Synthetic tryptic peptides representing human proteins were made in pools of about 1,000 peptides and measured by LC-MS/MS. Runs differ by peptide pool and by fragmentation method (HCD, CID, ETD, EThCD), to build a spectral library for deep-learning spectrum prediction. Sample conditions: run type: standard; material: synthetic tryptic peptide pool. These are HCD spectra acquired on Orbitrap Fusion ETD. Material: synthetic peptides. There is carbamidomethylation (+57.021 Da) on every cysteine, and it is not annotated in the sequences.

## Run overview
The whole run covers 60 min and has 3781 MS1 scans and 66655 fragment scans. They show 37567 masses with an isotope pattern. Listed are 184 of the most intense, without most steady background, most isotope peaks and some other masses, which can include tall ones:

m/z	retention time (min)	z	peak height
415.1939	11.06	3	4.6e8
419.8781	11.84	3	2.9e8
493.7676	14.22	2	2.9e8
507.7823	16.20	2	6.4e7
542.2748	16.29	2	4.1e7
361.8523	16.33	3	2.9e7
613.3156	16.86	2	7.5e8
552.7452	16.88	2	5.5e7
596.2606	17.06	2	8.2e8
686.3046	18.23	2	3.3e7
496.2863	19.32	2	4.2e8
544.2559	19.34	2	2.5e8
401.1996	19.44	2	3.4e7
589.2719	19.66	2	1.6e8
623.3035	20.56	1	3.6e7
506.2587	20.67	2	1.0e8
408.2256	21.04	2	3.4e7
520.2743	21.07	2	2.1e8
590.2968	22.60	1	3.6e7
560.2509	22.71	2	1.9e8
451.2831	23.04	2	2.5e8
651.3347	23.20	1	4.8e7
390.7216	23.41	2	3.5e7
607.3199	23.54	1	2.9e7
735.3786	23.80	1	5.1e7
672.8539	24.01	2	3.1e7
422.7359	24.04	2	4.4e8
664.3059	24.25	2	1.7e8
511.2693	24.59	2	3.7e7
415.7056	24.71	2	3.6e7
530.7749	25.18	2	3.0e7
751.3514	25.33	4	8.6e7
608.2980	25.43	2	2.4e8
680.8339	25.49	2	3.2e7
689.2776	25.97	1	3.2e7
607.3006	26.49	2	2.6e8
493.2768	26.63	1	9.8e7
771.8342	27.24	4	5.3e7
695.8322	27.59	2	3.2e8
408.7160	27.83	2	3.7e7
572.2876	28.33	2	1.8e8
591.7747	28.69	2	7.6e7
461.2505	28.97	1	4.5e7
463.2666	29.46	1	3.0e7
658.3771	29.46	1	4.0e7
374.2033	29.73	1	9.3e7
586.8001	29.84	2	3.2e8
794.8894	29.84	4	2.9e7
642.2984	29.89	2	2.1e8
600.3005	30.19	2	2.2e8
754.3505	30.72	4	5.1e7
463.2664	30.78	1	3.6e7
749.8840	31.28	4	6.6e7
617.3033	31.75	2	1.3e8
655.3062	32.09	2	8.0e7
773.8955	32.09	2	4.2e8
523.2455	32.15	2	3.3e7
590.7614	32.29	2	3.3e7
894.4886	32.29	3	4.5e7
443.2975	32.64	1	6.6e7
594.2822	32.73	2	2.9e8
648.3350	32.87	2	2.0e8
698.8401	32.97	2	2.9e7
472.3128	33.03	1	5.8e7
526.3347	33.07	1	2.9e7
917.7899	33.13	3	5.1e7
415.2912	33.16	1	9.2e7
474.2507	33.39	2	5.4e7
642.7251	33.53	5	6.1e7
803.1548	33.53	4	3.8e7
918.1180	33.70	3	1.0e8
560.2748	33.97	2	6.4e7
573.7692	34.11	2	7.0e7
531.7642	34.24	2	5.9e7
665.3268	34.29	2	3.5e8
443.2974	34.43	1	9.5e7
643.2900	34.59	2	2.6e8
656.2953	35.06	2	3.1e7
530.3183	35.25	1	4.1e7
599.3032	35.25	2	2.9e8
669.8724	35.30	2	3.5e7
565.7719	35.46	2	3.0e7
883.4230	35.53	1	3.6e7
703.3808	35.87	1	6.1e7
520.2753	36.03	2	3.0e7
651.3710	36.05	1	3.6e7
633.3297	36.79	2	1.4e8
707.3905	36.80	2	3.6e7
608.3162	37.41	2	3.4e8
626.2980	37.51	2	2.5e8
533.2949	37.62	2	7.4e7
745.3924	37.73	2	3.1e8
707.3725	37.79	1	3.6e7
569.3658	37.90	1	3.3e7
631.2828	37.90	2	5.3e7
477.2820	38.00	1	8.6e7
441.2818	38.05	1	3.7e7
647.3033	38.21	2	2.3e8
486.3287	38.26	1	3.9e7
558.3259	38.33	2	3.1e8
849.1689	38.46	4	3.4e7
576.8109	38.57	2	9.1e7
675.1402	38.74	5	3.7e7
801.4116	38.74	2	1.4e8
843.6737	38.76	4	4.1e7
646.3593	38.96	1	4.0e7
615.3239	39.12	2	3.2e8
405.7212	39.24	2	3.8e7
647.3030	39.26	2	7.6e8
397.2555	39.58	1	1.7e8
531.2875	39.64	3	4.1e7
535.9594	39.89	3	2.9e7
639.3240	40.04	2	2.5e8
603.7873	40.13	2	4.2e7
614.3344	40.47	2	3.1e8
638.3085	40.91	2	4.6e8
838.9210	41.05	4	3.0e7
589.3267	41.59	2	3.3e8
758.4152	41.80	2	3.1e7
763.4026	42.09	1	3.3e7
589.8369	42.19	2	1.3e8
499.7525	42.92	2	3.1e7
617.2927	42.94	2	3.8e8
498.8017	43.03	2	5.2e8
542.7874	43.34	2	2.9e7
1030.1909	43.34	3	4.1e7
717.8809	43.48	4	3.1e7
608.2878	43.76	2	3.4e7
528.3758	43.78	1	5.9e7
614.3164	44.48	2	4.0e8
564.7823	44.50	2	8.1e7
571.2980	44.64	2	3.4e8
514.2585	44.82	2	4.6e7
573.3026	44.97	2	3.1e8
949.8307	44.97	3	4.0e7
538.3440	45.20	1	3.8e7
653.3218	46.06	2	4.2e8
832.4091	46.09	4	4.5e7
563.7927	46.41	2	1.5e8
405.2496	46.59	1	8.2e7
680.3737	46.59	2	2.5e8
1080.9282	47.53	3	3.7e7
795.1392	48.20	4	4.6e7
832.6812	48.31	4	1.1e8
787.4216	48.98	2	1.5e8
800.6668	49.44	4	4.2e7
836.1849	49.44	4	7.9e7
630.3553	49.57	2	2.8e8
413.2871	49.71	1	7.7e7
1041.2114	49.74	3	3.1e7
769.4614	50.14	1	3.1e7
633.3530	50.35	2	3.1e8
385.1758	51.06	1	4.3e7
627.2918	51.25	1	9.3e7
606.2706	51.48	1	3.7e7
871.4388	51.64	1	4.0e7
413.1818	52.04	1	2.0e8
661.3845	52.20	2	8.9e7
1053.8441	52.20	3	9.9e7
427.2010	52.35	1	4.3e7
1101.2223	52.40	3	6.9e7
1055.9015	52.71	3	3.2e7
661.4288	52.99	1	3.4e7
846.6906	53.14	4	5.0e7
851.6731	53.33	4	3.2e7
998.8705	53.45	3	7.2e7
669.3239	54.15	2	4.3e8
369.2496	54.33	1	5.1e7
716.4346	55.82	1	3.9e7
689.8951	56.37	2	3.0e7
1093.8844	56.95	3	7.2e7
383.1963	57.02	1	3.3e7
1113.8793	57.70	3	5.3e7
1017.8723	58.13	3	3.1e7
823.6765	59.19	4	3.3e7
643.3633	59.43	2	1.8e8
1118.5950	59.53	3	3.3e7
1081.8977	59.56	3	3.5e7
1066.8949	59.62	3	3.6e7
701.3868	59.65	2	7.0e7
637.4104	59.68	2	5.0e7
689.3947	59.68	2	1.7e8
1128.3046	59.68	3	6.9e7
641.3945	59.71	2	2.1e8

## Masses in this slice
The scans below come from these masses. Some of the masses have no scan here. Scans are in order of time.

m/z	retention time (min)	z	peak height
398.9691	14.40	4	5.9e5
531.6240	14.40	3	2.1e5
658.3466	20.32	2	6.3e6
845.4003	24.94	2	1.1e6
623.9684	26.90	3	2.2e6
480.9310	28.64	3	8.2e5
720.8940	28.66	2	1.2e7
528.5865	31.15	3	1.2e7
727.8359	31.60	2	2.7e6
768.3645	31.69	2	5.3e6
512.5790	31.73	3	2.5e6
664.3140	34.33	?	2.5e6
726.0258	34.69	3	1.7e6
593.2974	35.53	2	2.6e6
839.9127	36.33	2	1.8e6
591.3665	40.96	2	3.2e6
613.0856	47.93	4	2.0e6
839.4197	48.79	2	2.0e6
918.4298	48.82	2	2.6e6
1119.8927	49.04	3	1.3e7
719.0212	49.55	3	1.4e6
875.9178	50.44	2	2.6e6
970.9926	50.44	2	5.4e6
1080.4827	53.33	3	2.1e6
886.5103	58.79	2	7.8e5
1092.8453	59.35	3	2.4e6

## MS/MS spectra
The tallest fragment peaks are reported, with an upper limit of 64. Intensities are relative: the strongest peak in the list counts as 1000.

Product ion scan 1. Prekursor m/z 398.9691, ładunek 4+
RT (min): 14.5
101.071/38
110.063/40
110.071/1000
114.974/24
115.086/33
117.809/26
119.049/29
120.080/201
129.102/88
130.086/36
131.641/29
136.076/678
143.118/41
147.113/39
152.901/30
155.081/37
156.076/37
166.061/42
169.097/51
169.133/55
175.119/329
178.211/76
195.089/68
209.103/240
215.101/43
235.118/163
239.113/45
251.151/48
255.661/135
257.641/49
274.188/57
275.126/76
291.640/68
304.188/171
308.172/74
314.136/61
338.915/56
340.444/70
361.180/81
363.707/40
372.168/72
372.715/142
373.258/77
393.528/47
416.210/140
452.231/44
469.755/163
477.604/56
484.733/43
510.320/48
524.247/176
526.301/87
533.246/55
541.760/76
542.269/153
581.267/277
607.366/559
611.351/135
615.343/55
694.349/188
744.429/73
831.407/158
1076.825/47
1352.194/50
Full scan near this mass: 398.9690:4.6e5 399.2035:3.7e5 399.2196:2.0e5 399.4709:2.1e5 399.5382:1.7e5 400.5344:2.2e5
Call: YAHAVLGHHPHVVR
Chance of being right: 0.99
Peak labels: H immonium at 110.071 | Y immonium at 136.076 | y5+ at 607.366 | y1+ at 175.119 | AH internal at 209.103 | y5++ at 304.188 | y8++ at 469.755 | HP internal at 235.118 | b5+ at 542.269 | y6++ at 372.715 | b8-H2O++ at 416.210 | y4++ at 255.661 | y11++ at 611.351 | y9++ at 526.301 | y3+ at 373.258 | HH internal at 275.126 | HAV internal at 308.172 | y6+ at 744.429 | b3+ at 372.168 | y12++++ at 340.444 | GH internal at 195.089 | y2+ at 274.188 | y4+ at 510.320

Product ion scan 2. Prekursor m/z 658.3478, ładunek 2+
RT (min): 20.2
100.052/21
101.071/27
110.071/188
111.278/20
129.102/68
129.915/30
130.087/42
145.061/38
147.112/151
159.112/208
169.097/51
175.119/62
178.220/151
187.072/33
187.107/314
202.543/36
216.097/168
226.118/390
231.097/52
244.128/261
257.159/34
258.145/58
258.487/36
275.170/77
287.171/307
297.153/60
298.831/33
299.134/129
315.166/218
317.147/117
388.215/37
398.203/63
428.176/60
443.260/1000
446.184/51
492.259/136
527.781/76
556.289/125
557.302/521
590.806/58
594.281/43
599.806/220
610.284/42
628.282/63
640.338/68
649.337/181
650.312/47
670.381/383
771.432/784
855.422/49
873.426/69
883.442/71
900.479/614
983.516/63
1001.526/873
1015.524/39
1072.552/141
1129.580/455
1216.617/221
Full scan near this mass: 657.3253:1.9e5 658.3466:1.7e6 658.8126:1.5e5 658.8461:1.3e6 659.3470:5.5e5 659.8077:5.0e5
Call: VSGATETLNPAQK
Chance of being right: 0.99
Peak labels: y4+ at 443.260 | y9+ at 1001.526 | y7+ at 771.432 | y8+ at 900.479 | y5+ at 557.302 | y11+ at 1129.580 | b3-H2O+ at 226.118 | y6+ at 670.381 | b2+ at 187.107 | a4+ at 287.171 | b3+ at 244.128 | y12+ at 1216.617 | y12-H2O++ at 599.806 | b4+ at 315.166 | a2+ at 159.112 | parent-H2O++ at 649.337 | SGA internal at 216.097 | y1+ at 147.112 | y10+ at 1072.552 | y9-H2O++ at 492.259 | y11-H2O++ at 556.289 | SGAT internal at 317.147 | y2+ at 275.170 | y10-H2O++ at 527.781 | y8-NH3+ at 883.442 | b9+ at 873.426 | y1-H2O+ at 129.102 | y9-H2O+ at 983.516 | b5-H2O+ at 398.203 | b4-H2O+ at 297.153 | y2-NH3+ at 258.145 | TE internal at 231.097 | b2-H2O+ at 169.097 | b9-H2O+ at 855.422 | y1-NH3+ at 130.087 | SG internal at 145.061 | y2-H2O+ at 257.159 | Q immonium at 101.071

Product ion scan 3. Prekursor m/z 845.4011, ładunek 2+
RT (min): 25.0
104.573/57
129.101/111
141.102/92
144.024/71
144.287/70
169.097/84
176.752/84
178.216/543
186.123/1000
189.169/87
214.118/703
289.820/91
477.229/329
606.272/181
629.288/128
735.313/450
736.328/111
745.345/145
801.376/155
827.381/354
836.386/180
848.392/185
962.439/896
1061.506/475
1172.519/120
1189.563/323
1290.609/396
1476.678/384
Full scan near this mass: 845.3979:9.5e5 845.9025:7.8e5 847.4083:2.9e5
Call: NVGETQVNLEEGESGK
Chance of being right: 0.99
Peak labels: a2+ at 186.123 | y9+ at 962.439 | b2+ at 214.118 | y10+ at 1061.506 | y7+ at 735.313 | y12+ at 1290.609 | y14+ at 1476.678 | y5+ at 477.229 | y11+ at 1189.563 | y8+ at 848.392 | y6+ at 606.272 | parent-H2O++ at 836.386 | b6+ at 629.288 | y7+ M+1 at 736.328 | y1-H2O+ at 129.101

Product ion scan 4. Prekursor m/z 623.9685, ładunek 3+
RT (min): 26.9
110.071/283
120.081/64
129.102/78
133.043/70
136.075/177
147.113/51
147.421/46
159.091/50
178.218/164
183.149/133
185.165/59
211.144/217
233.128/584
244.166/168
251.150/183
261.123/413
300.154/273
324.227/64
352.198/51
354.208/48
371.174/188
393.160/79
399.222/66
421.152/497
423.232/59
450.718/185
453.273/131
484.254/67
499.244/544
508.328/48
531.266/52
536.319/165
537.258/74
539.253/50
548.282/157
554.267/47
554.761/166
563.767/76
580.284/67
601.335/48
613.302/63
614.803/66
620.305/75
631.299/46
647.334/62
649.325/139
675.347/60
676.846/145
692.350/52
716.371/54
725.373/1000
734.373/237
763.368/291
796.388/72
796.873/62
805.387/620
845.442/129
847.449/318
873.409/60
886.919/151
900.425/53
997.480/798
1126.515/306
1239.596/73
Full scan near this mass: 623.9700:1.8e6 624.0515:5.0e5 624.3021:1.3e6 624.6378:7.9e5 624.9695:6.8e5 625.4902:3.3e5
Call: PYCPLIEPHNTSTAGGR
Chance of being right: 0.99
Peak labels: y14++ at 725.373 | y10+ at 997.480 | y15++ at 805.387 | a2+ at 233.128 | y10++ at 499.244 | b3+ at 421.152 | b2+ at 261.123 | y11+ at 1126.515 | y8+ at 763.368 | H immonium at 110.071 | PL internal at 211.144 | CPL internal at 371.174 | y9++ at 450.718 | Y immonium at 136.075 | y11-H2O++ at 554.761 | y6+ at 548.282 | y16++ at 886.919 | y13++ at 676.846 | y7+ at 649.325 | PL-CO internal at 183.149 | PLIE internal at 453.273 | a3+ at 393.160 | y11++ at 563.767 | y12++ at 620.305 | y15+++ at 537.258 | y12+ at 1239.596 | y15-H2O++ at 796.388 | C(cam) immonium at 133.043 | CPLI internal at 484.254 | PLI internal at 324.227 | y15-NH3++ at 796.873 | b7+ at 873.409 | y14-H2O++ at 716.371 | y9+ at 900.425 | b9++ at 554.267 | b5+ at 631.299

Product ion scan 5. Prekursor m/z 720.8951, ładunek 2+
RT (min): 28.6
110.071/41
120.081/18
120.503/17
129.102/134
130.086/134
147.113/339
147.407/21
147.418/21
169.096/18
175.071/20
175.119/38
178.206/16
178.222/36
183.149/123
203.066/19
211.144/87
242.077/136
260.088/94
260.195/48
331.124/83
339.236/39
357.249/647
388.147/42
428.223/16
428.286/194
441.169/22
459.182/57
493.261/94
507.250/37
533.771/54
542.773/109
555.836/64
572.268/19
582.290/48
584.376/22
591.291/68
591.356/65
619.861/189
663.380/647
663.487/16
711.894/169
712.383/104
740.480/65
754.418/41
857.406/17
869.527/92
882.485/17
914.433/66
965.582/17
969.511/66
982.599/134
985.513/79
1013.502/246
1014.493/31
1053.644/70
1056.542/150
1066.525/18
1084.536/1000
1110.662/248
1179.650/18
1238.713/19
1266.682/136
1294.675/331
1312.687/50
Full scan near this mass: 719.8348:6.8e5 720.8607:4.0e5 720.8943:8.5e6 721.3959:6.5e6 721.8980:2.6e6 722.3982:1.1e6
Call: DSGAGALERGVAPIK
Chance of being right: 0.99
Peak labels: b12+ at 1084.536 | y3+ at 357.249 | y14++ at 663.380 | y1+ at 147.113 | b14+ at 1294.675 | y11+ at 1110.662 | b11+ at 1013.502 | y4+ at 428.286 | y13++ at 619.861 | parent-H2O++ at 711.894 | a12+ at 1056.542 | a14+ at 1266.682 | b3-H2O+ at 242.077 | y1-NH3+ at 130.086 | y9+ at 982.599 | y1-H2O+ at 129.102 | PI-CO internal at 183.149 | b12++ at 542.773 | parent-NH3++ at 712.383 | b3+ at 260.088 | y8+ at 869.527 | PI internal at 211.144 | b4+ at 331.124 | a11+ at 985.513 | y10+ at 1053.644 | b13++ at 591.291 | b10+ at 914.433 | y12++ at 591.356 | y7+ at 740.480 | y11++ at 555.836 | b6+ at 459.182 | b12-H2O++ at 533.771 | b13-H2O++ at 582.290 | y2+ at 260.195 | b5+ at 388.147 | y3-H2O+ at 339.236 | b11++ at 507.250 | b11+ M+1 at 1014.493 | y6+ at 584.376 | b6-H2O+ at 441.169 | a2+ at 175.071 | b2+ at 203.066 | b7+ at 572.268 | y13+ at 1238.713 | AP internal at 169.096 | b12-H2O+ at 1066.525 | y9-NH3+ at 965.582 | b9+ at 857.406

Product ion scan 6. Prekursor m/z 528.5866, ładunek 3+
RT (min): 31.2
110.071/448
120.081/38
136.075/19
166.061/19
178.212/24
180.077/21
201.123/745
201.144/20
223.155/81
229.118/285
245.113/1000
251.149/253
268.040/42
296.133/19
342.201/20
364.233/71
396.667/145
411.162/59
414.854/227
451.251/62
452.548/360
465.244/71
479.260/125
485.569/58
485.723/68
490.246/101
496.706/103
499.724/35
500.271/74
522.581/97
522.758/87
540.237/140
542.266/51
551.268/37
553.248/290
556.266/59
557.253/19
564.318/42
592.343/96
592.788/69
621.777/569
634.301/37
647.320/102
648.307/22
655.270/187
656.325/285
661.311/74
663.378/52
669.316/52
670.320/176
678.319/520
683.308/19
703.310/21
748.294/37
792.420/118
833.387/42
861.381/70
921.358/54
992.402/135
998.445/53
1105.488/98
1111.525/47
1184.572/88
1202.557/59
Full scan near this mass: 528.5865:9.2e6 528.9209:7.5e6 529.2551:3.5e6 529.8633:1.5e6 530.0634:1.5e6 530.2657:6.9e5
Call: DILHLAEHDGTHPE
Chance of being right: 0.99
Peak labels: y2+ at 245.113 | a2+ at 201.123 | y11++ at 621.777 | y12++ at 678.319 | H immonium at 110.071 | y12+++ at 452.548 | y10++ at 553.248 | b2+ at 229.118 | LH internal at 251.149 | y11+++ at 414.854 | y6+ at 655.270 | b12++ at 670.320 | y7++ at 396.667 | y5+ at 540.237 | y9+ at 992.402 | b4+ at 479.260 | b7+ at 792.420 | y9++ at 496.706 | y13+++ at 490.246 | y10+ at 1105.488 | parent-H2O+++ at 522.581 | b5+ at 592.343 | b11-H2O+ at 1184.572 | b9++ at 522.758 | LH-CO internal at 223.155 | b12-H2O++ at 661.311 | ILH internal at 364.233 | b8++ at 465.244 | b11-H2O++ at 592.788 | HDGT internal at 411.162 | b6+ at 663.378 | y12-H2O++ at 669.316 | b10-H2O++ at 542.266 | b10++ at 551.268 | b3+ at 342.201 | GTH internal at 296.133

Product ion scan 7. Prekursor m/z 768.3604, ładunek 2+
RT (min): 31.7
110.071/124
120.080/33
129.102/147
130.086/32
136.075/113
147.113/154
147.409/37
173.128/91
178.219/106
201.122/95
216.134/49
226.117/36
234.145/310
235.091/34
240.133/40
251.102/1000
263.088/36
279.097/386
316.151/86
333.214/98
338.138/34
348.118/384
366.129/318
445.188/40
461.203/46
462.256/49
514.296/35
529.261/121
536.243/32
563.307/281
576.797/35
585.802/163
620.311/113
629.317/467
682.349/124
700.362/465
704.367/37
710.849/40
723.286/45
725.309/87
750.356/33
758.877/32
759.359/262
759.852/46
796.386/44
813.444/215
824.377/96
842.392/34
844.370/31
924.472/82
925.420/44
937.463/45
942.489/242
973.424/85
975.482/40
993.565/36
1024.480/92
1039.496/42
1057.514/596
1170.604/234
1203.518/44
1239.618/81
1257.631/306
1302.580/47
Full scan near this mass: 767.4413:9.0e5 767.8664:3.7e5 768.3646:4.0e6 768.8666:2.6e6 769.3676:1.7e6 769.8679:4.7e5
Call: DYSLDEIHTEVSK
Chance of being right: 0.90
Peak labels: a2+ at 251.102 | y9+ at 1057.514 | y11++ at 629.317 | y6+ at 700.362 | b2+ at 279.097 | b3-H2O+ at 348.118 | b3+ at 366.129 | y2+ at 234.145 | y11+ at 1257.631 | y5+ at 563.307 | parent-H2O++ at 759.359 | y8+ at 942.489 | y10+ at 1170.604 | y7+ at 813.444 | y10++ at 585.802 | y1+ at 147.113 | y1-H2O+ at 129.102 | H immonium at 110.071 | y6-H2O+ at 682.349 | y9++ at 529.261 | Y immonium at 136.075 | y11-H2O++ at 620.311 | y3+ at 333.214 | SL internal at 201.122 | SL-CO internal at 173.128 | SLD internal at 316.151 | b8+ at 973.424 | y8-H2O+ at 924.472 | y11-H2O+ at 1239.618 | y4+ at 462.256 | y2-H2O+ at 216.134 | b11+ at 1302.580 | parent-NH3++ at 759.852 | b4-H2O+ at 461.203 | b6+ at 723.286 | b10+ at 1203.518 | y9-H2O+ at 1039.496 | SLDE internal at 445.188 | y12++ at 710.849 | y10-H2O++ at 576.797 | a3+ at 338.138 | y1-NH3+ at 130.086

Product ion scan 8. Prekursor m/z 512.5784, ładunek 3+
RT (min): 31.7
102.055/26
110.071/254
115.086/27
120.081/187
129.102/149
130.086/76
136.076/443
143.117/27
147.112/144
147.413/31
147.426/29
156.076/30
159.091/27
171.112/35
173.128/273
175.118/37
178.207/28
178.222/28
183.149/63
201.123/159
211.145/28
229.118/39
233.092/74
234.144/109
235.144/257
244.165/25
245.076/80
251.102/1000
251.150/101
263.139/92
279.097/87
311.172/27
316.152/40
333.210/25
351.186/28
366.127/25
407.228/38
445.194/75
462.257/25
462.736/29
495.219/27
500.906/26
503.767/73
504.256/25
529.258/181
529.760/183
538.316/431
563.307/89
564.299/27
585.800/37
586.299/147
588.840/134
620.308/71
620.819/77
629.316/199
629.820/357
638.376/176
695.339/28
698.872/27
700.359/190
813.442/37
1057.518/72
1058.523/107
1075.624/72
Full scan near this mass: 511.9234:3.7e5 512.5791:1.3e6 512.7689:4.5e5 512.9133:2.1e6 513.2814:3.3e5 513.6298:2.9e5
Same neutral mass as scan 7, at another charge and at about the same time. Recurring here: scan 7's y4+, y5+, y6+, y7+, y9+, y9++, y10++ and y11++.
Call: DYSLDEIHTEVSK
Chance of being right: 0.99
Peak labels: a2+ at 251.102 | Y immonium at 136.076 | SL-CO internal at 173.128 | H immonium at 110.071 | y11++ at 629.316 | y6+ at 700.359 | y9++ M+1 at 529.760 | y9++ at 529.258 | SL internal at 201.123 | y1-H2O+ at 129.102 | y1+ at 147.112 | y2+ at 234.144 | IH internal at 251.150 | y5+ at 563.307 | b2+ at 279.097 | DE internal at 245.076 | y11-NH3++ at 620.819 | y1-NH3+ at 130.086 | SLDE internal at 445.194 | y9+ at 1057.518 | y11-H2O++ at 620.308 | SLD internal at 316.152 | LD internal at 229.118 | y7++ at 407.228 | y7+ at 813.442 | y10++ at 585.800 | y8-H2O++ at 462.736 | DEIH internal at 495.219 | E immonium at 102.055 | y4+ at 462.257 | y3+ at 333.210 | b3+ at 366.127

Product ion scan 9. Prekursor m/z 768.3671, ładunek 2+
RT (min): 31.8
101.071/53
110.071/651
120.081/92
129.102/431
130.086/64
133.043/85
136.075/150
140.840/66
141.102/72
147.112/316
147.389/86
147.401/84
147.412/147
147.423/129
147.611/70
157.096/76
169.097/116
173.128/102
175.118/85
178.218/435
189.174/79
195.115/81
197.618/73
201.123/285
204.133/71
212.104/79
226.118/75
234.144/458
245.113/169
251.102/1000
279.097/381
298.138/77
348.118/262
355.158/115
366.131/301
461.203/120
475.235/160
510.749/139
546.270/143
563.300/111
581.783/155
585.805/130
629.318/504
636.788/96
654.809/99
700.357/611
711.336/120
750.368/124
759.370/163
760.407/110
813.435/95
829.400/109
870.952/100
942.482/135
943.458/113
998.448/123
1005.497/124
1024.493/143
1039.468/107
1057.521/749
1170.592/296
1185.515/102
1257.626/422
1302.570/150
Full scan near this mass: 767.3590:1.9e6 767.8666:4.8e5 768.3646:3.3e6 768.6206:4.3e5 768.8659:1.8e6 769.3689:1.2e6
The same neutral mass as scan 8, at another charge and at about the same time. Recurring here: that scan's y1+, y2+, y5+, y6+, y7+, y9+, y10++ and y11++.
Call: DYSLDEIHTEVSK
Chance of being right: 0.99
Peak labels: a2+ at 251.102 | y9+ at 1057.521 | H immonium at 110.071 | y6+ at 700.357 | y11++ at 629.318 | y2+ at 234.144 | y1-H2O+ at 129.102 | y11+ at 1257.626 | b2+ at 279.097 | y1+ at 147.112 | b3+ at 366.131 | y10+ at 1170.592 | SL internal at 201.123 | b3-H2O+ at 348.118 | b11+ at 1302.570 | Y immonium at 136.075 | y5-NH3+ at 546.270 | y8+ at 942.482 | y10++ at 585.805 | b4-H2O+ at 461.203 | y5+ at 563.300 | b10-H2O+ at 1185.515 | SL-CO internal at 173.128 | y7+ at 813.435 | y1-NH3+ at 130.086

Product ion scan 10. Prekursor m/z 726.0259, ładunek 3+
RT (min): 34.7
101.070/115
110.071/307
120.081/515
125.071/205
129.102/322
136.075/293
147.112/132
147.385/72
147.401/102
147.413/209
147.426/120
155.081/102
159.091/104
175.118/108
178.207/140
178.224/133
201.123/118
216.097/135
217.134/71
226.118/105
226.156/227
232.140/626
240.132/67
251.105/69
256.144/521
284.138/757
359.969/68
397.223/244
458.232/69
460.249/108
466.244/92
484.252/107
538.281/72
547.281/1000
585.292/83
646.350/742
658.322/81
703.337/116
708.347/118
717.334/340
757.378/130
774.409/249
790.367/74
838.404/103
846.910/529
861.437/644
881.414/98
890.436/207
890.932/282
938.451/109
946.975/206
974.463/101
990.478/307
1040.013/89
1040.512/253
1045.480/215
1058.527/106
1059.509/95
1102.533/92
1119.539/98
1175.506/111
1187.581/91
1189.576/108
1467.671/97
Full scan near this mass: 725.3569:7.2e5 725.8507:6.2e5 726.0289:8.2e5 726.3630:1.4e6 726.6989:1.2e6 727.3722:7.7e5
Call: PWLSPKYDAQESQVSLDGR
Chance of being right: 0.99
Peak labels: y5+ at 547.281 | b2+ at 284.138 | y6+ at 646.350 | y8+ at 861.437 | y2+ at 232.140 | y15++ at 846.910 | a2+ at 256.144 | y9+ at 990.478 | Y immonium at 136.075 | y16++ M+1 at 890.932 | b9-H2O+ at 1040.512 | y7+ at 774.409 | b3+ at 397.223 | PK internal at 226.156 | y16++ at 890.436 | y17++ at 946.975 | SQ internal at 216.097 | y7-NH3+ at 757.378 | LS internal at 201.123 | PKYDAQ internal at 703.337 | Q immonium at 101.070 | y17-NH3++ at 938.451 | y11+ at 1189.576 | y1+ at 175.118 | y4+ at 460.249 | b4+ at 484.252 | b9+ at 1058.527 | W immonium at 159.091 | y15-NH3++ at 838.404 | y16-H2O++ at 881.414 | y13+ at 1467.671 | b4-H2O+ at 466.244 | y18++ at 1040.013 | b10-NH3++ at 585.292 | b11++ at 658.322

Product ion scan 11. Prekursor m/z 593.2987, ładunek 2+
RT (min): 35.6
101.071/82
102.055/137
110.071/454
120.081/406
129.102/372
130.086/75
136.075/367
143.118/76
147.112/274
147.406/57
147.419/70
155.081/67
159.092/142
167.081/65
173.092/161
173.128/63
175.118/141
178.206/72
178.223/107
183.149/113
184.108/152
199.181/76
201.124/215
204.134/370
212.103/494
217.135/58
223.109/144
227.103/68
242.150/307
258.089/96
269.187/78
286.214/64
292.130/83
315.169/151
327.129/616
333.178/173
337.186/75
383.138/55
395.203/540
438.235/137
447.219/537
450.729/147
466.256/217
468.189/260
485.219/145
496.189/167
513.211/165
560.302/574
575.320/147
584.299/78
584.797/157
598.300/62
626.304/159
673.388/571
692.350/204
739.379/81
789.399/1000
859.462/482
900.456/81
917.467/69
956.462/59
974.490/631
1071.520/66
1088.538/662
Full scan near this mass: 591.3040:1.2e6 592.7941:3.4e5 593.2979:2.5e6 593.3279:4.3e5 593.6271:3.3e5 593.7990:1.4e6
Call: PNDWLLNEGK
Chance of being right: 0.99
Peak labels: y9+ at 1088.538 | y8+ at 974.490 | b3+ at 327.129 | y5+ at 560.302 | y6+ at 673.388 | y4+ at 447.219 | b2+ at 212.103 | y7+ at 859.462 | y1-H2O+ at 129.102 | y2+ at 204.134 | y1+ at 147.112 | y3+ at 333.178 | b4-NH3+ at 496.189 | b4+ at 513.211 | b5+ at 626.304 | a2+ at 184.108 | y3-H2O+ at 315.169 | a4+ at 485.219 | W immonium at 159.092 | E immonium at 102.055 | b6+ at 739.379 | parent-H2O++ at 584.299 | y1-NH3+ at 130.086 | y9-NH3+ at 1071.520 | a5+ at 598.300

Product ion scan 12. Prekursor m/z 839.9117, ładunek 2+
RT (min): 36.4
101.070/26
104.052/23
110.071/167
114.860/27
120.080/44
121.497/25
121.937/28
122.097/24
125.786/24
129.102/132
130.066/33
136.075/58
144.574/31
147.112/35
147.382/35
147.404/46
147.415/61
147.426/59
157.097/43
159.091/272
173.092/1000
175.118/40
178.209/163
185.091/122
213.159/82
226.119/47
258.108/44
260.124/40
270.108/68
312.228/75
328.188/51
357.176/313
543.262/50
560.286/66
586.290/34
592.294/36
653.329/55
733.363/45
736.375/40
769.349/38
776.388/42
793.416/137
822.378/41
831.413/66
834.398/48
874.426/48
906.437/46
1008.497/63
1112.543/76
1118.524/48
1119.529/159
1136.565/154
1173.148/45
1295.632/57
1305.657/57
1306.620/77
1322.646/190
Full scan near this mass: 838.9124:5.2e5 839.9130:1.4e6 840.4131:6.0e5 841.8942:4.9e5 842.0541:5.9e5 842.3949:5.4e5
Call: QELTAHLTNQWPSPG
Chance of being right: 0.80
Runners-up: QELTHALTNQWPSPG (prob. 0.20)
The peaks leave doubt about the order of one residue pair.
Peak labels (best match): y2+ at 173.092 | y4+ at 357.176 | W immonium at 159.091 | b11+ at 1322.646 | H immonium at 110.071 | b10+ at 1136.565 | b7+ at 793.416 | PS internal at 185.091 | b2+ at 258.108 | PS-CO internal at 157.097 | b7-NH3+ at 776.388 | y3+ at 260.124 | a1+ at 101.070

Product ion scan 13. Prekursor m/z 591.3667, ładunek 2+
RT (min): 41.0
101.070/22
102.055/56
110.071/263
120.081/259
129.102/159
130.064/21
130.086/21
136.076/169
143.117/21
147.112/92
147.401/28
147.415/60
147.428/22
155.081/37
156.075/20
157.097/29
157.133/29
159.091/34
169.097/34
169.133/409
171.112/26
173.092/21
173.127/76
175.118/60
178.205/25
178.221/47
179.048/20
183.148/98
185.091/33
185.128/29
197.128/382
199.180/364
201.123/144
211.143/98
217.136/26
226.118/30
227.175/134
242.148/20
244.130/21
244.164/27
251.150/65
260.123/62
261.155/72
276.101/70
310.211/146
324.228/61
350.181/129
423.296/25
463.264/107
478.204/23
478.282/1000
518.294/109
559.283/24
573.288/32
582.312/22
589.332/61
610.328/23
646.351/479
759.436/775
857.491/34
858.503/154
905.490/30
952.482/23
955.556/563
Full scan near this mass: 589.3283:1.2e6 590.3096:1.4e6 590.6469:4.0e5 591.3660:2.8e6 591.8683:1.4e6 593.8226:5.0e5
Call: LLPVLGAGSLNK
Chance of being right: 0.99
Peak labels: y10++ at 478.282 | y8+ at 759.436 | y10+ at 955.556 | y7+ at 646.351 | PV-CO internal at 169.133 | PV internal at 197.128 | a2+ at 199.180 | y1-H2O+ at 129.102 | y9+ at 858.503 | LPV internal at 310.211 | SL internal at 201.123 | b2+ at 227.175 | y5+ at 518.294 | LP internal at 211.143 | LP-CO internal at 183.148 | y1+ at 147.112 | SL-CO internal at 173.127 | y2+ at 261.155 | b3+ at 324.228 | y6+ at 589.332 | LG internal at 171.112 | b4+ at 423.296 | y2-NH3+ at 244.130 | LG-CO internal at 143.117 | y1-NH3+ at 130.086 | LGA internal at 242.148

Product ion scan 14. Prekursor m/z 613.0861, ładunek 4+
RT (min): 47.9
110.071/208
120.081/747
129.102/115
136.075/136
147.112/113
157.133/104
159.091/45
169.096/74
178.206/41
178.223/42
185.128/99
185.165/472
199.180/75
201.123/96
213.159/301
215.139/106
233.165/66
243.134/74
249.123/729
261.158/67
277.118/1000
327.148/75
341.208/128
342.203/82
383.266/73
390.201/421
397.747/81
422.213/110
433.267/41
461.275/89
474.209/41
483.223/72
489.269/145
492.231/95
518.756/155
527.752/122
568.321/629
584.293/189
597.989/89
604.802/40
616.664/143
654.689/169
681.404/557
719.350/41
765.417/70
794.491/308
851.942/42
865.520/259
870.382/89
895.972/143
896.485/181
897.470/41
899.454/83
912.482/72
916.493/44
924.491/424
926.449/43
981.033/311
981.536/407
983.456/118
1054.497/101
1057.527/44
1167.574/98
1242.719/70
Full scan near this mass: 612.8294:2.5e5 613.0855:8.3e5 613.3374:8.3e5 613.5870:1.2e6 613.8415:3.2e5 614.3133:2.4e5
Call: FELVLGPDQHAYTLALLGNHLK
Chance of being right: 0.99
Peak labels: b2+ at 277.118 | F immonium at 120.081 | a2+ at 249.123 | y5+ at 568.321 | y6+ at 681.404 | LV-CO internal at 185.165 | y17++ at 924.491 | b3+ at 390.201 | y18++ M+1 at 981.536 | y18++ at 981.033 | y7+ at 794.491 | LV internal at 213.159 | y8+ at 865.520 | H immonium at 110.071 | y16++ M+1 at 896.485 | b4+ at 489.269 | y16++ at 895.972 | y17+++ at 616.664 | Y immonium at 136.075 | y6++ at 341.208 | y1-H2O+ at 129.102 | y1+ at 147.112 | LGNH internal at 422.213 | TL internal at 215.139 | LA-CO internal at 157.133 | LA internal at 185.128 | a4+ at 461.275 | ELV internal at 342.203 | y7++ at 397.747 | EL internal at 243.134 | LVLG internal at 383.266 | y11+ at 1242.719 | y8++ at 433.267

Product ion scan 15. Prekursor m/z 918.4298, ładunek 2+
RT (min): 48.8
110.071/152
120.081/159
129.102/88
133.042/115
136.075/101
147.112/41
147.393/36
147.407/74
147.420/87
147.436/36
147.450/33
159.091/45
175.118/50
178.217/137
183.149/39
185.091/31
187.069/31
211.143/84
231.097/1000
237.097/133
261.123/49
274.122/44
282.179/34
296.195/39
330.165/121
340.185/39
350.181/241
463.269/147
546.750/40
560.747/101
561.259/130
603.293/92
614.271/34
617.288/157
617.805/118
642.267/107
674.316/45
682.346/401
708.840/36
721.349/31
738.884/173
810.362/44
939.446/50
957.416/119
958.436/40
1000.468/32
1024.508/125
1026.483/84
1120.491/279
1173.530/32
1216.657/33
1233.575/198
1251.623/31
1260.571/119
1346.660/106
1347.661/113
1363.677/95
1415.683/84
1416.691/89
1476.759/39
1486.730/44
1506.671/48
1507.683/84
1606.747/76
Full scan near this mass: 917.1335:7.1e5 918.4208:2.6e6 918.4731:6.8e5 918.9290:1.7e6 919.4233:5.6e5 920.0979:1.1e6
Call: LGSCSHPAFYLLCVPD
Chance of being right: 0.99
Peak labels: y2+ at 231.097 | b10+ at 1120.491 | b11+ at 1233.575 | F immonium at 120.081 | b11++ at 617.288 | H immonium at 110.071 | y3+ at 330.165 | b9+ at 957.416 | C(cam) immonium at 133.042 | b12+ M+1 at 1347.661 | b6+ at 642.267 | b12+ at 1346.660 | Y immonium at 136.075 | b10++ at 560.747 | y5+ at 603.293 | y8+ at 1026.483 | b13+ M+1 at 1507.683 | b13+ at 1506.671 | LC internal at 274.122 | b8+ at 810.362 | a6+ at 614.271

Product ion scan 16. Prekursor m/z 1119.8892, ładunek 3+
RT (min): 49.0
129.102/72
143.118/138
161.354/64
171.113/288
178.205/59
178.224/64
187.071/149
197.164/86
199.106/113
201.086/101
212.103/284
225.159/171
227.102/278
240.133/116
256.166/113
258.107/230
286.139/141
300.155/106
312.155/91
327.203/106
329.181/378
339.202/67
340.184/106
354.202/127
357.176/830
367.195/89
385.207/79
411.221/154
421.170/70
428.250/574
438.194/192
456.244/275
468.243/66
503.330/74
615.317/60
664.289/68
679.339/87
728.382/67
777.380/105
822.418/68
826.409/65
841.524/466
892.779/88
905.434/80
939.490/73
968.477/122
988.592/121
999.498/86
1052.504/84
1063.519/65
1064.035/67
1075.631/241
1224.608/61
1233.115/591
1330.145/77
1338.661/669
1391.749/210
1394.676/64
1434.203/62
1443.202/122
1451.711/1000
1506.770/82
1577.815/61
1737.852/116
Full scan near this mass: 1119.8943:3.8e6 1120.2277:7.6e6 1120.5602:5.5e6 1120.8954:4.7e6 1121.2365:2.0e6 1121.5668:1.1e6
Call: VAEGVPEPNPELQFICADCGVSFPQLSRLK
Chance of being right: 0.99
Peak labels: y25++ at 1451.711 | b4+ at 357.176 | y23++ at 1338.661 | y21++ at 1233.115 | a5+ at 428.250 | y7+ at 841.524 | a4+ at 329.181 | b2+ at 171.113 | PN internal at 212.103 | PE internal at 227.102 | b5+ at 456.244 | y9+ at 1075.631 | AEG internal at 258.107 | y12+ at 1391.749 | PEPN internal at 438.194 | EG internal at 187.071 | EGV internal at 286.139 | a2+ at 143.118 | y25-NH3++ at 1443.202 | y8+ at 988.592 | y15+ at 1737.852 | PE-CO internal at 199.106 | PEL internal at 340.184 | b3+ at 300.155 | AE internal at 201.086 | PNPELQ internal at 679.339 | y17++ at 999.498 | y13+ at 1506.770 | y23-NH3++ at 1330.145 | y4+ at 503.330 | y1-H2O+ at 129.102 | PEPNPE internal at 664.289 | PQL internal at 339.202 | y18++ M+1 at 1064.035 | PELQ internal at 468.243 | y18++ at 1063.519 | y24-NH3++ at 1394.676 | y21-NH3++ at 1224.608 | y14+ at 1577.815 | PELQF internal at 615.317

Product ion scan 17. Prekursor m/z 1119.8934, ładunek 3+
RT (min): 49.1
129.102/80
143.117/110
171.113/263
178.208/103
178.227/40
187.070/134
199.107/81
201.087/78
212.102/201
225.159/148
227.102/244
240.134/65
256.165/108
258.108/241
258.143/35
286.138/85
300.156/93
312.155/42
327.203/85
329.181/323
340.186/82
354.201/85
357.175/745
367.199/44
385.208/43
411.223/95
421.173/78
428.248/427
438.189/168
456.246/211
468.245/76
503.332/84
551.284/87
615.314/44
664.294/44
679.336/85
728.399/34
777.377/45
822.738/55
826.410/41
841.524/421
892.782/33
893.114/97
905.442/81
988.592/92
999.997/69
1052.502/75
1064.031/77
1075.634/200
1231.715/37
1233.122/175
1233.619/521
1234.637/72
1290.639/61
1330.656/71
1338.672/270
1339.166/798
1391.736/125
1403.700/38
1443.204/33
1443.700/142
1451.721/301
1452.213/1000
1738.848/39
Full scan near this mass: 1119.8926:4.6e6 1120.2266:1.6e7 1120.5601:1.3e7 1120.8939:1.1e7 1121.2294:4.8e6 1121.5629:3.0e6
The same precursor as scan 16 and at about the same time. Recurring here: that scan's y4+, y7+, y8+, y9+, y12+, y21++, y23++ and y25++.
Call: VAEGVPEPNPELQFICADCGVSFPQLSRLK
Chance of being right: 0.90
Peak labels: y25++ M+1 at 1452.213 | y23++ M+1 at 1339.166 | b4+ at 357.175 | a5+ at 428.248 | y7+ at 841.524 | a4+ at 329.181 | y25++ at 1451.721 | y23++ at 1338.672 | b2+ at 171.113 | AEG internal at 258.108 | b5+ at 456.246 | y9+ at 1075.634 | y21++ at 1233.122 | y12+ at 1391.736 | a2+ at 143.117 | b3+ at 300.156 | y8+ at 988.592 | PNPEL internal at 551.284 | EGV internal at 286.138 | PNPELQ internal at 679.336 | y4+ at 503.332 | PEL internal at 340.186 | y1-H2O+ at 129.102 | PELQ internal at 468.245 | PEPNPE internal at 664.294 | PELQF internal at 615.314 | y11+ at 1231.715 | PELQFI internal at 728.399 | y25-NH3++ at 1443.204

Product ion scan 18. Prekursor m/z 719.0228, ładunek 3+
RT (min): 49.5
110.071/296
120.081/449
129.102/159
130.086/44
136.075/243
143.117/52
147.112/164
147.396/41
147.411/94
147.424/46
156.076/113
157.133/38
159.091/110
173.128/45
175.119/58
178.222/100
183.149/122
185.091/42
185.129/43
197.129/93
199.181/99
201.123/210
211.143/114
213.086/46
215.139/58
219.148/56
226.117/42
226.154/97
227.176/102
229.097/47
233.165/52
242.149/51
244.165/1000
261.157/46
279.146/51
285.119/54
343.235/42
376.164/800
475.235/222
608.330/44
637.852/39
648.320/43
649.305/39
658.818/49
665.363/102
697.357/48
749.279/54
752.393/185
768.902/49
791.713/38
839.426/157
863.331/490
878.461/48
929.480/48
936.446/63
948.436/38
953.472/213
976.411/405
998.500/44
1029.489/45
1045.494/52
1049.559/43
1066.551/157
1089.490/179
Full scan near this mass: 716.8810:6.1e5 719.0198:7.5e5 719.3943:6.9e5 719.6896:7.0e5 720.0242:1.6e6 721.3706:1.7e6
Call: HSFFDDNILLNSSGPLIEH
Chance of being right: 0.99
Peak labels: b7+ at 863.331 | F immonium at 120.081 | b8+ at 976.411 | H immonium at 110.071 | y9+ at 953.472 | y7+ at 752.393 | b9+ at 1089.490 | y8+ at 839.426 | y10+ at 1066.551 | y1+ at 156.076 | y6+ at 665.363 | y9-NH3+ at 936.446 | y2+ at 285.119 | b6+ at 749.279 | b11++ at 658.818 | y5+ at 608.330 | y12-H2O++ at 637.852

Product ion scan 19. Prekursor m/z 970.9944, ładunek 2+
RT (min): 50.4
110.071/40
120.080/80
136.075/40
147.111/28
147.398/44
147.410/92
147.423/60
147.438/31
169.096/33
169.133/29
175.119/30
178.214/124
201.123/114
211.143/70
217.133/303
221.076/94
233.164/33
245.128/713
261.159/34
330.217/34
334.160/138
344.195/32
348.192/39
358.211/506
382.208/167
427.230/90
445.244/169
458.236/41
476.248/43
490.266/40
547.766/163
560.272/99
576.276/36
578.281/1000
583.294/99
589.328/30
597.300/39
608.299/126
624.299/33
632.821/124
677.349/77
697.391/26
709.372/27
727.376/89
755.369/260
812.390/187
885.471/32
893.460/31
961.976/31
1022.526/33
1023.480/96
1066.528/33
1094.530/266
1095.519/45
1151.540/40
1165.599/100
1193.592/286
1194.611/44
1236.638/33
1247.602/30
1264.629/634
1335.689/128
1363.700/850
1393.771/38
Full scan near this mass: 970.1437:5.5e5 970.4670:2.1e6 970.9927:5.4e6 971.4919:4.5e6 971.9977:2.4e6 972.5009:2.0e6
Call: VIEEHFGPNAVAVPFLSD
Chance of being right: 0.99
Peak labels: y5+ at 578.281 | b13+ at 1363.700 | PF internal at 245.128 | b12+ at 1264.629 | PFL internal at 358.211 | PF-CO internal at 217.133 | b11+ at 1193.592 | b10+ at 1094.530 | b6+ at 755.369 | b7+ at 812.390 | PFLS internal at 445.244 | PNAV internal at 382.208 | b10++ at 547.766 | y3+ at 334.160 | a13+ at 1335.689 | b5+ at 608.299 | b12++ at 632.821 | LS internal at 201.123 | a11+ at 1165.599 | y5-H2O+ at 560.272 | b9+ at 1023.480 | y2+ at 221.076 | a6+ at 727.376 | F immonium at 120.080 | y6+ at 677.349 | b10+ M+1 at 1095.519 | b11+ M+1 at 1194.611 | H immonium at 110.071 | FLS internal at 348.192 | b11++ at 597.300 | FL internal at 261.159 | FL-CO internal at 233.164 | a12+ at 1236.638 | b12-NH3++ at 624.299 | a10+ at 1066.528 | VPF internal at 344.195 | parent-H2O++ at 961.976 | b12-NH3+ at 1247.602

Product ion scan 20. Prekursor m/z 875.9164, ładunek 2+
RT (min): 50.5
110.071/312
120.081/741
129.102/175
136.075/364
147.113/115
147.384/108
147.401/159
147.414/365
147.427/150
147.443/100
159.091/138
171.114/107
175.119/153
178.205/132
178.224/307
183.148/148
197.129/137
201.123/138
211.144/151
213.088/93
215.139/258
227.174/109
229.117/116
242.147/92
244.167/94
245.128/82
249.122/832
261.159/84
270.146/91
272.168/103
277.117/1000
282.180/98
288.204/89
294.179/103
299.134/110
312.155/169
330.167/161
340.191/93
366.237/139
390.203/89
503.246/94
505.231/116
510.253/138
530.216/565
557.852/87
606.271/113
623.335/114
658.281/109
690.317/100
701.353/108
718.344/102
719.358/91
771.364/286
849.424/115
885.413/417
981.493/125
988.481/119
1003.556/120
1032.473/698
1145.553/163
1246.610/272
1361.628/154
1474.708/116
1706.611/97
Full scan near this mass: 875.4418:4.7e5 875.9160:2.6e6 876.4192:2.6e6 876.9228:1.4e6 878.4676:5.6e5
Call: FEIDTLFNLQHTGSE
Chance of being right: 0.99
Peak labels: b2+ at 277.117 | a2+ at 249.122 | F immonium at 120.081 | y9+ at 1032.473 | y5+ at 530.216 | y8+ at 885.413 | H immonium at 110.071 | y7+ at 771.364 | y11+ at 1246.610 | TL internal at 215.139 | IDT-H2O internal at 312.155 | y10+ at 1145.553 | IDT internal at 330.167 | y12+ at 1361.628 | ID-CO internal at 201.123 | TL-H2O internal at 197.129 | ID internal at 229.117 | y13+ at 1474.708 | b4+ at 505.231 | b5+ at 606.271 | y6+ at 658.281 | b6-H2O+ at 701.353 | LQ internal at 242.147 | b6+ at 719.358 | b3+ at 390.203 | LF internal at 261.159

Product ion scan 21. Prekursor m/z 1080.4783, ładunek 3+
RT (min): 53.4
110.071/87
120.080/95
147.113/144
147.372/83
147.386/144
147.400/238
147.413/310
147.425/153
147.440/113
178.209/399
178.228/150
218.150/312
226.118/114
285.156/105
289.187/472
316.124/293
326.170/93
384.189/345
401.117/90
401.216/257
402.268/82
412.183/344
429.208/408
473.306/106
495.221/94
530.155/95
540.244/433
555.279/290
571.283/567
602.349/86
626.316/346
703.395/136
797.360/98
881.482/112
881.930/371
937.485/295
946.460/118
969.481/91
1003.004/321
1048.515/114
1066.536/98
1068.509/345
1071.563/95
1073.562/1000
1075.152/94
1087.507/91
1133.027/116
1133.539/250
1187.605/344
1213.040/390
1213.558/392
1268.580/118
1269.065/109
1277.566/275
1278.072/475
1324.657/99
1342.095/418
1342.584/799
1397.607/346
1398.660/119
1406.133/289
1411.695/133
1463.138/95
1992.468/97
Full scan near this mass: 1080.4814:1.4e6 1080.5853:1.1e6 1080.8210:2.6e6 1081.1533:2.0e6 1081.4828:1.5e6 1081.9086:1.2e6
Call: GSGNLQEECEMLEGFFSHNPCLTEAIAAK
Chance of being right: 0.90
Peak labels: y10+ at 1073.562 | y23++ M+1 at 1342.584 | y22++ M+1 at 1278.072 | y3+ at 289.187 | b6-NH3+ at 540.244 | y23++ at 1342.095 | b5+ at 429.208 | y21++ M+1 at 1213.558 | y21++ at 1213.040 | y16++ at 881.930 | y24-NH3++ at 1397.607 | y19++ at 1068.509 | b5-NH3+ at 412.183 | y11+ at 1187.605 | y18++ at 1003.004 | y2+ at 218.150 | b4+ at 316.124 | y24++ at 1406.133 | y22++ at 1277.566 | a5+ at 401.216 | y20++ M+1 at 1133.539 | y1+ at 147.113 | y7+ at 703.395 | y13+ at 1411.695 | y17++ at 946.460 | y22-H2O++ at 1268.580 | y20++ at 1133.027 | y22-H2O++ M+1 at 1269.065 | y5+ at 473.306 | GNL internal at 285.156 | y12+ at 1324.657 | F immonium at 120.080 | H immonium at 110.071 | y6+ at 602.349 | y4+ at 402.268

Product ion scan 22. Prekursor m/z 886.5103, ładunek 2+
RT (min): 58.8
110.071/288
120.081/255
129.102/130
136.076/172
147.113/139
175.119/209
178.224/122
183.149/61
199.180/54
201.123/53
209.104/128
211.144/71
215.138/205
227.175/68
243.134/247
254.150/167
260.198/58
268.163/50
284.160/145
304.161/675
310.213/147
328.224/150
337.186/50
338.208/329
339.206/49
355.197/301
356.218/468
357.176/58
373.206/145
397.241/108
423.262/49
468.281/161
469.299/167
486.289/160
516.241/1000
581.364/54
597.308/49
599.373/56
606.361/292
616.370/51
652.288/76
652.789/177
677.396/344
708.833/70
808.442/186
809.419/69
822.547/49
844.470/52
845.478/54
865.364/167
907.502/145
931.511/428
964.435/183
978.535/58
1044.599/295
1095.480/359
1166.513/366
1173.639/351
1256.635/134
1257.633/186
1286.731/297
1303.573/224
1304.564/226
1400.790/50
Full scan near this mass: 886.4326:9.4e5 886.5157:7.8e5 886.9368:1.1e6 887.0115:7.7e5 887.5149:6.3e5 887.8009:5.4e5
Call: ASLTLLEISDLNELLK
Chance of being right: 0.99
Peak labels: LLE internal at 356.218 | y8+ at 931.511 | y10+ at 1173.639 | LLE-H2O internal at 338.208 | b4-H2O+ at 355.197 | y11+ at 1286.731 | y9+ at 1044.599 | b3-H2O+ at 254.150 | LLEI internal at 469.299 | b5-H2O+ at 468.281 | b5+ at 486.289 | LTL internal at 328.224 | LTL-H2O internal at 310.213 | b4+ at 373.206 | y1+ at 147.113 | y1-H2O+ at 129.102 | LNE internal at 357.176 | y2+ at 260.198 | b6+ at 599.373 | y7+ M+1 at 845.478 | b6-H2O+ at 581.364 | y7+ at 844.470 | y5+ at 616.370 | LLE-H2O internal M+1 at 339.206

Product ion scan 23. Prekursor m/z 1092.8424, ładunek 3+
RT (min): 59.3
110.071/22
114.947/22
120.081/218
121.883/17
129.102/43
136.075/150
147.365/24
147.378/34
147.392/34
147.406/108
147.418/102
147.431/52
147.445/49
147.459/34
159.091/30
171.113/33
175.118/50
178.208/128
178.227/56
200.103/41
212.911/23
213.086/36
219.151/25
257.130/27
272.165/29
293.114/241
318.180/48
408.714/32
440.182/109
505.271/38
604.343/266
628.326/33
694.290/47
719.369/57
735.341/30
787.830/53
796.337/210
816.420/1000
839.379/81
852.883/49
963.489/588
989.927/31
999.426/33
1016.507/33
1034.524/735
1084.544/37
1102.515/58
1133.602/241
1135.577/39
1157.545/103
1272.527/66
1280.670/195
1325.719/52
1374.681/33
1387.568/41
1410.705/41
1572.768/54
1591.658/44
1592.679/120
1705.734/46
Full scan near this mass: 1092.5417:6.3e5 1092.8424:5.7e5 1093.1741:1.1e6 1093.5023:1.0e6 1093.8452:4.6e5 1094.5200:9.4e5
Call: AQTFSGHEDALDDFGIYEFVAFPDVSGVSR
Chance of being right: 0.99
Peak labels: y8+ at 816.420 | y10+ at 1034.524 | y9+ at 963.489 | y6+ at 604.343 | YE internal at 293.114 | y11+ at 1133.602 | F immonium at 120.081 | b15++ at 796.337 | y12+ at 1280.670 | Y immonium at 136.075 | YEF internal at 440.182 | b12+ at 1272.527 | y7+ at 719.369 | y14+ at 1572.768 | b15-NH3++ at 787.830 | y1+ at 175.118 | b16++ at 852.883 | FGI internal at 318.180 | b13++ at 694.290 | b15+ at 1591.658 | b13+ at 1387.568 | b2+ at 200.103 | y5+ at 505.271 | PD internal at 213.086 | y10-H2O+ at 1016.507 | GI internal at 171.113 | y8++ at 408.714 | b18-H2O++ at 989.927 | H immonium at 110.071

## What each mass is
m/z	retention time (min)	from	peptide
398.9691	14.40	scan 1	YAHAVLGHHPHVVR
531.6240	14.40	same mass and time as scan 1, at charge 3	YAHAVLGHHPHVVR
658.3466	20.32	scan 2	VSGATETLNPAQK
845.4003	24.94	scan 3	NVGETQVNLEEGESGK
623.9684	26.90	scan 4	PYCPLIEPHNTSTAGGR
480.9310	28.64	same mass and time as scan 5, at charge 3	DSGAGALERGVAPIK
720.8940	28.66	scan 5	DSGAGALERGVAPIK
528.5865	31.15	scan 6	DILHLAEHDGTHPE
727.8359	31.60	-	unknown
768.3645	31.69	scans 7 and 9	DYSLDEIHTEVSK
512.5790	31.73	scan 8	DYSLDEIHTEVSK
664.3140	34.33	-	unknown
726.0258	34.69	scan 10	PWLSPKYDAQESQVSLDGR
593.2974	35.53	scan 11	PNDWLLNEGK
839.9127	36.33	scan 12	QELTAHLTNQWPSPG (uncertain)
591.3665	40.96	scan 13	LLPVLGAGSLNK
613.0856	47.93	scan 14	FELVLGPDQHAYTLALLGNHLK
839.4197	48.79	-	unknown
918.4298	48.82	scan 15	LGSCSHPAFYLLCVPD
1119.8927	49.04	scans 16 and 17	VAEGVPEPNPELQFICADCGVSFPQLSRLK
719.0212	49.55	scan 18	HSFFDDNILLNSSGPLIEH
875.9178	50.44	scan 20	FEIDTLFNLQHTGSE
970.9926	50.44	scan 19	VIEEHFGPNAVAVPFLSD
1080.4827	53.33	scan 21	GSGNLQEECEMLEGFFSHNPCLTEAIAAK
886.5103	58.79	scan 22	ASLTLLEISDLNELLK
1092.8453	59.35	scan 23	AQTFSGHEDALDDFGIYEFVAFPDVSGVSR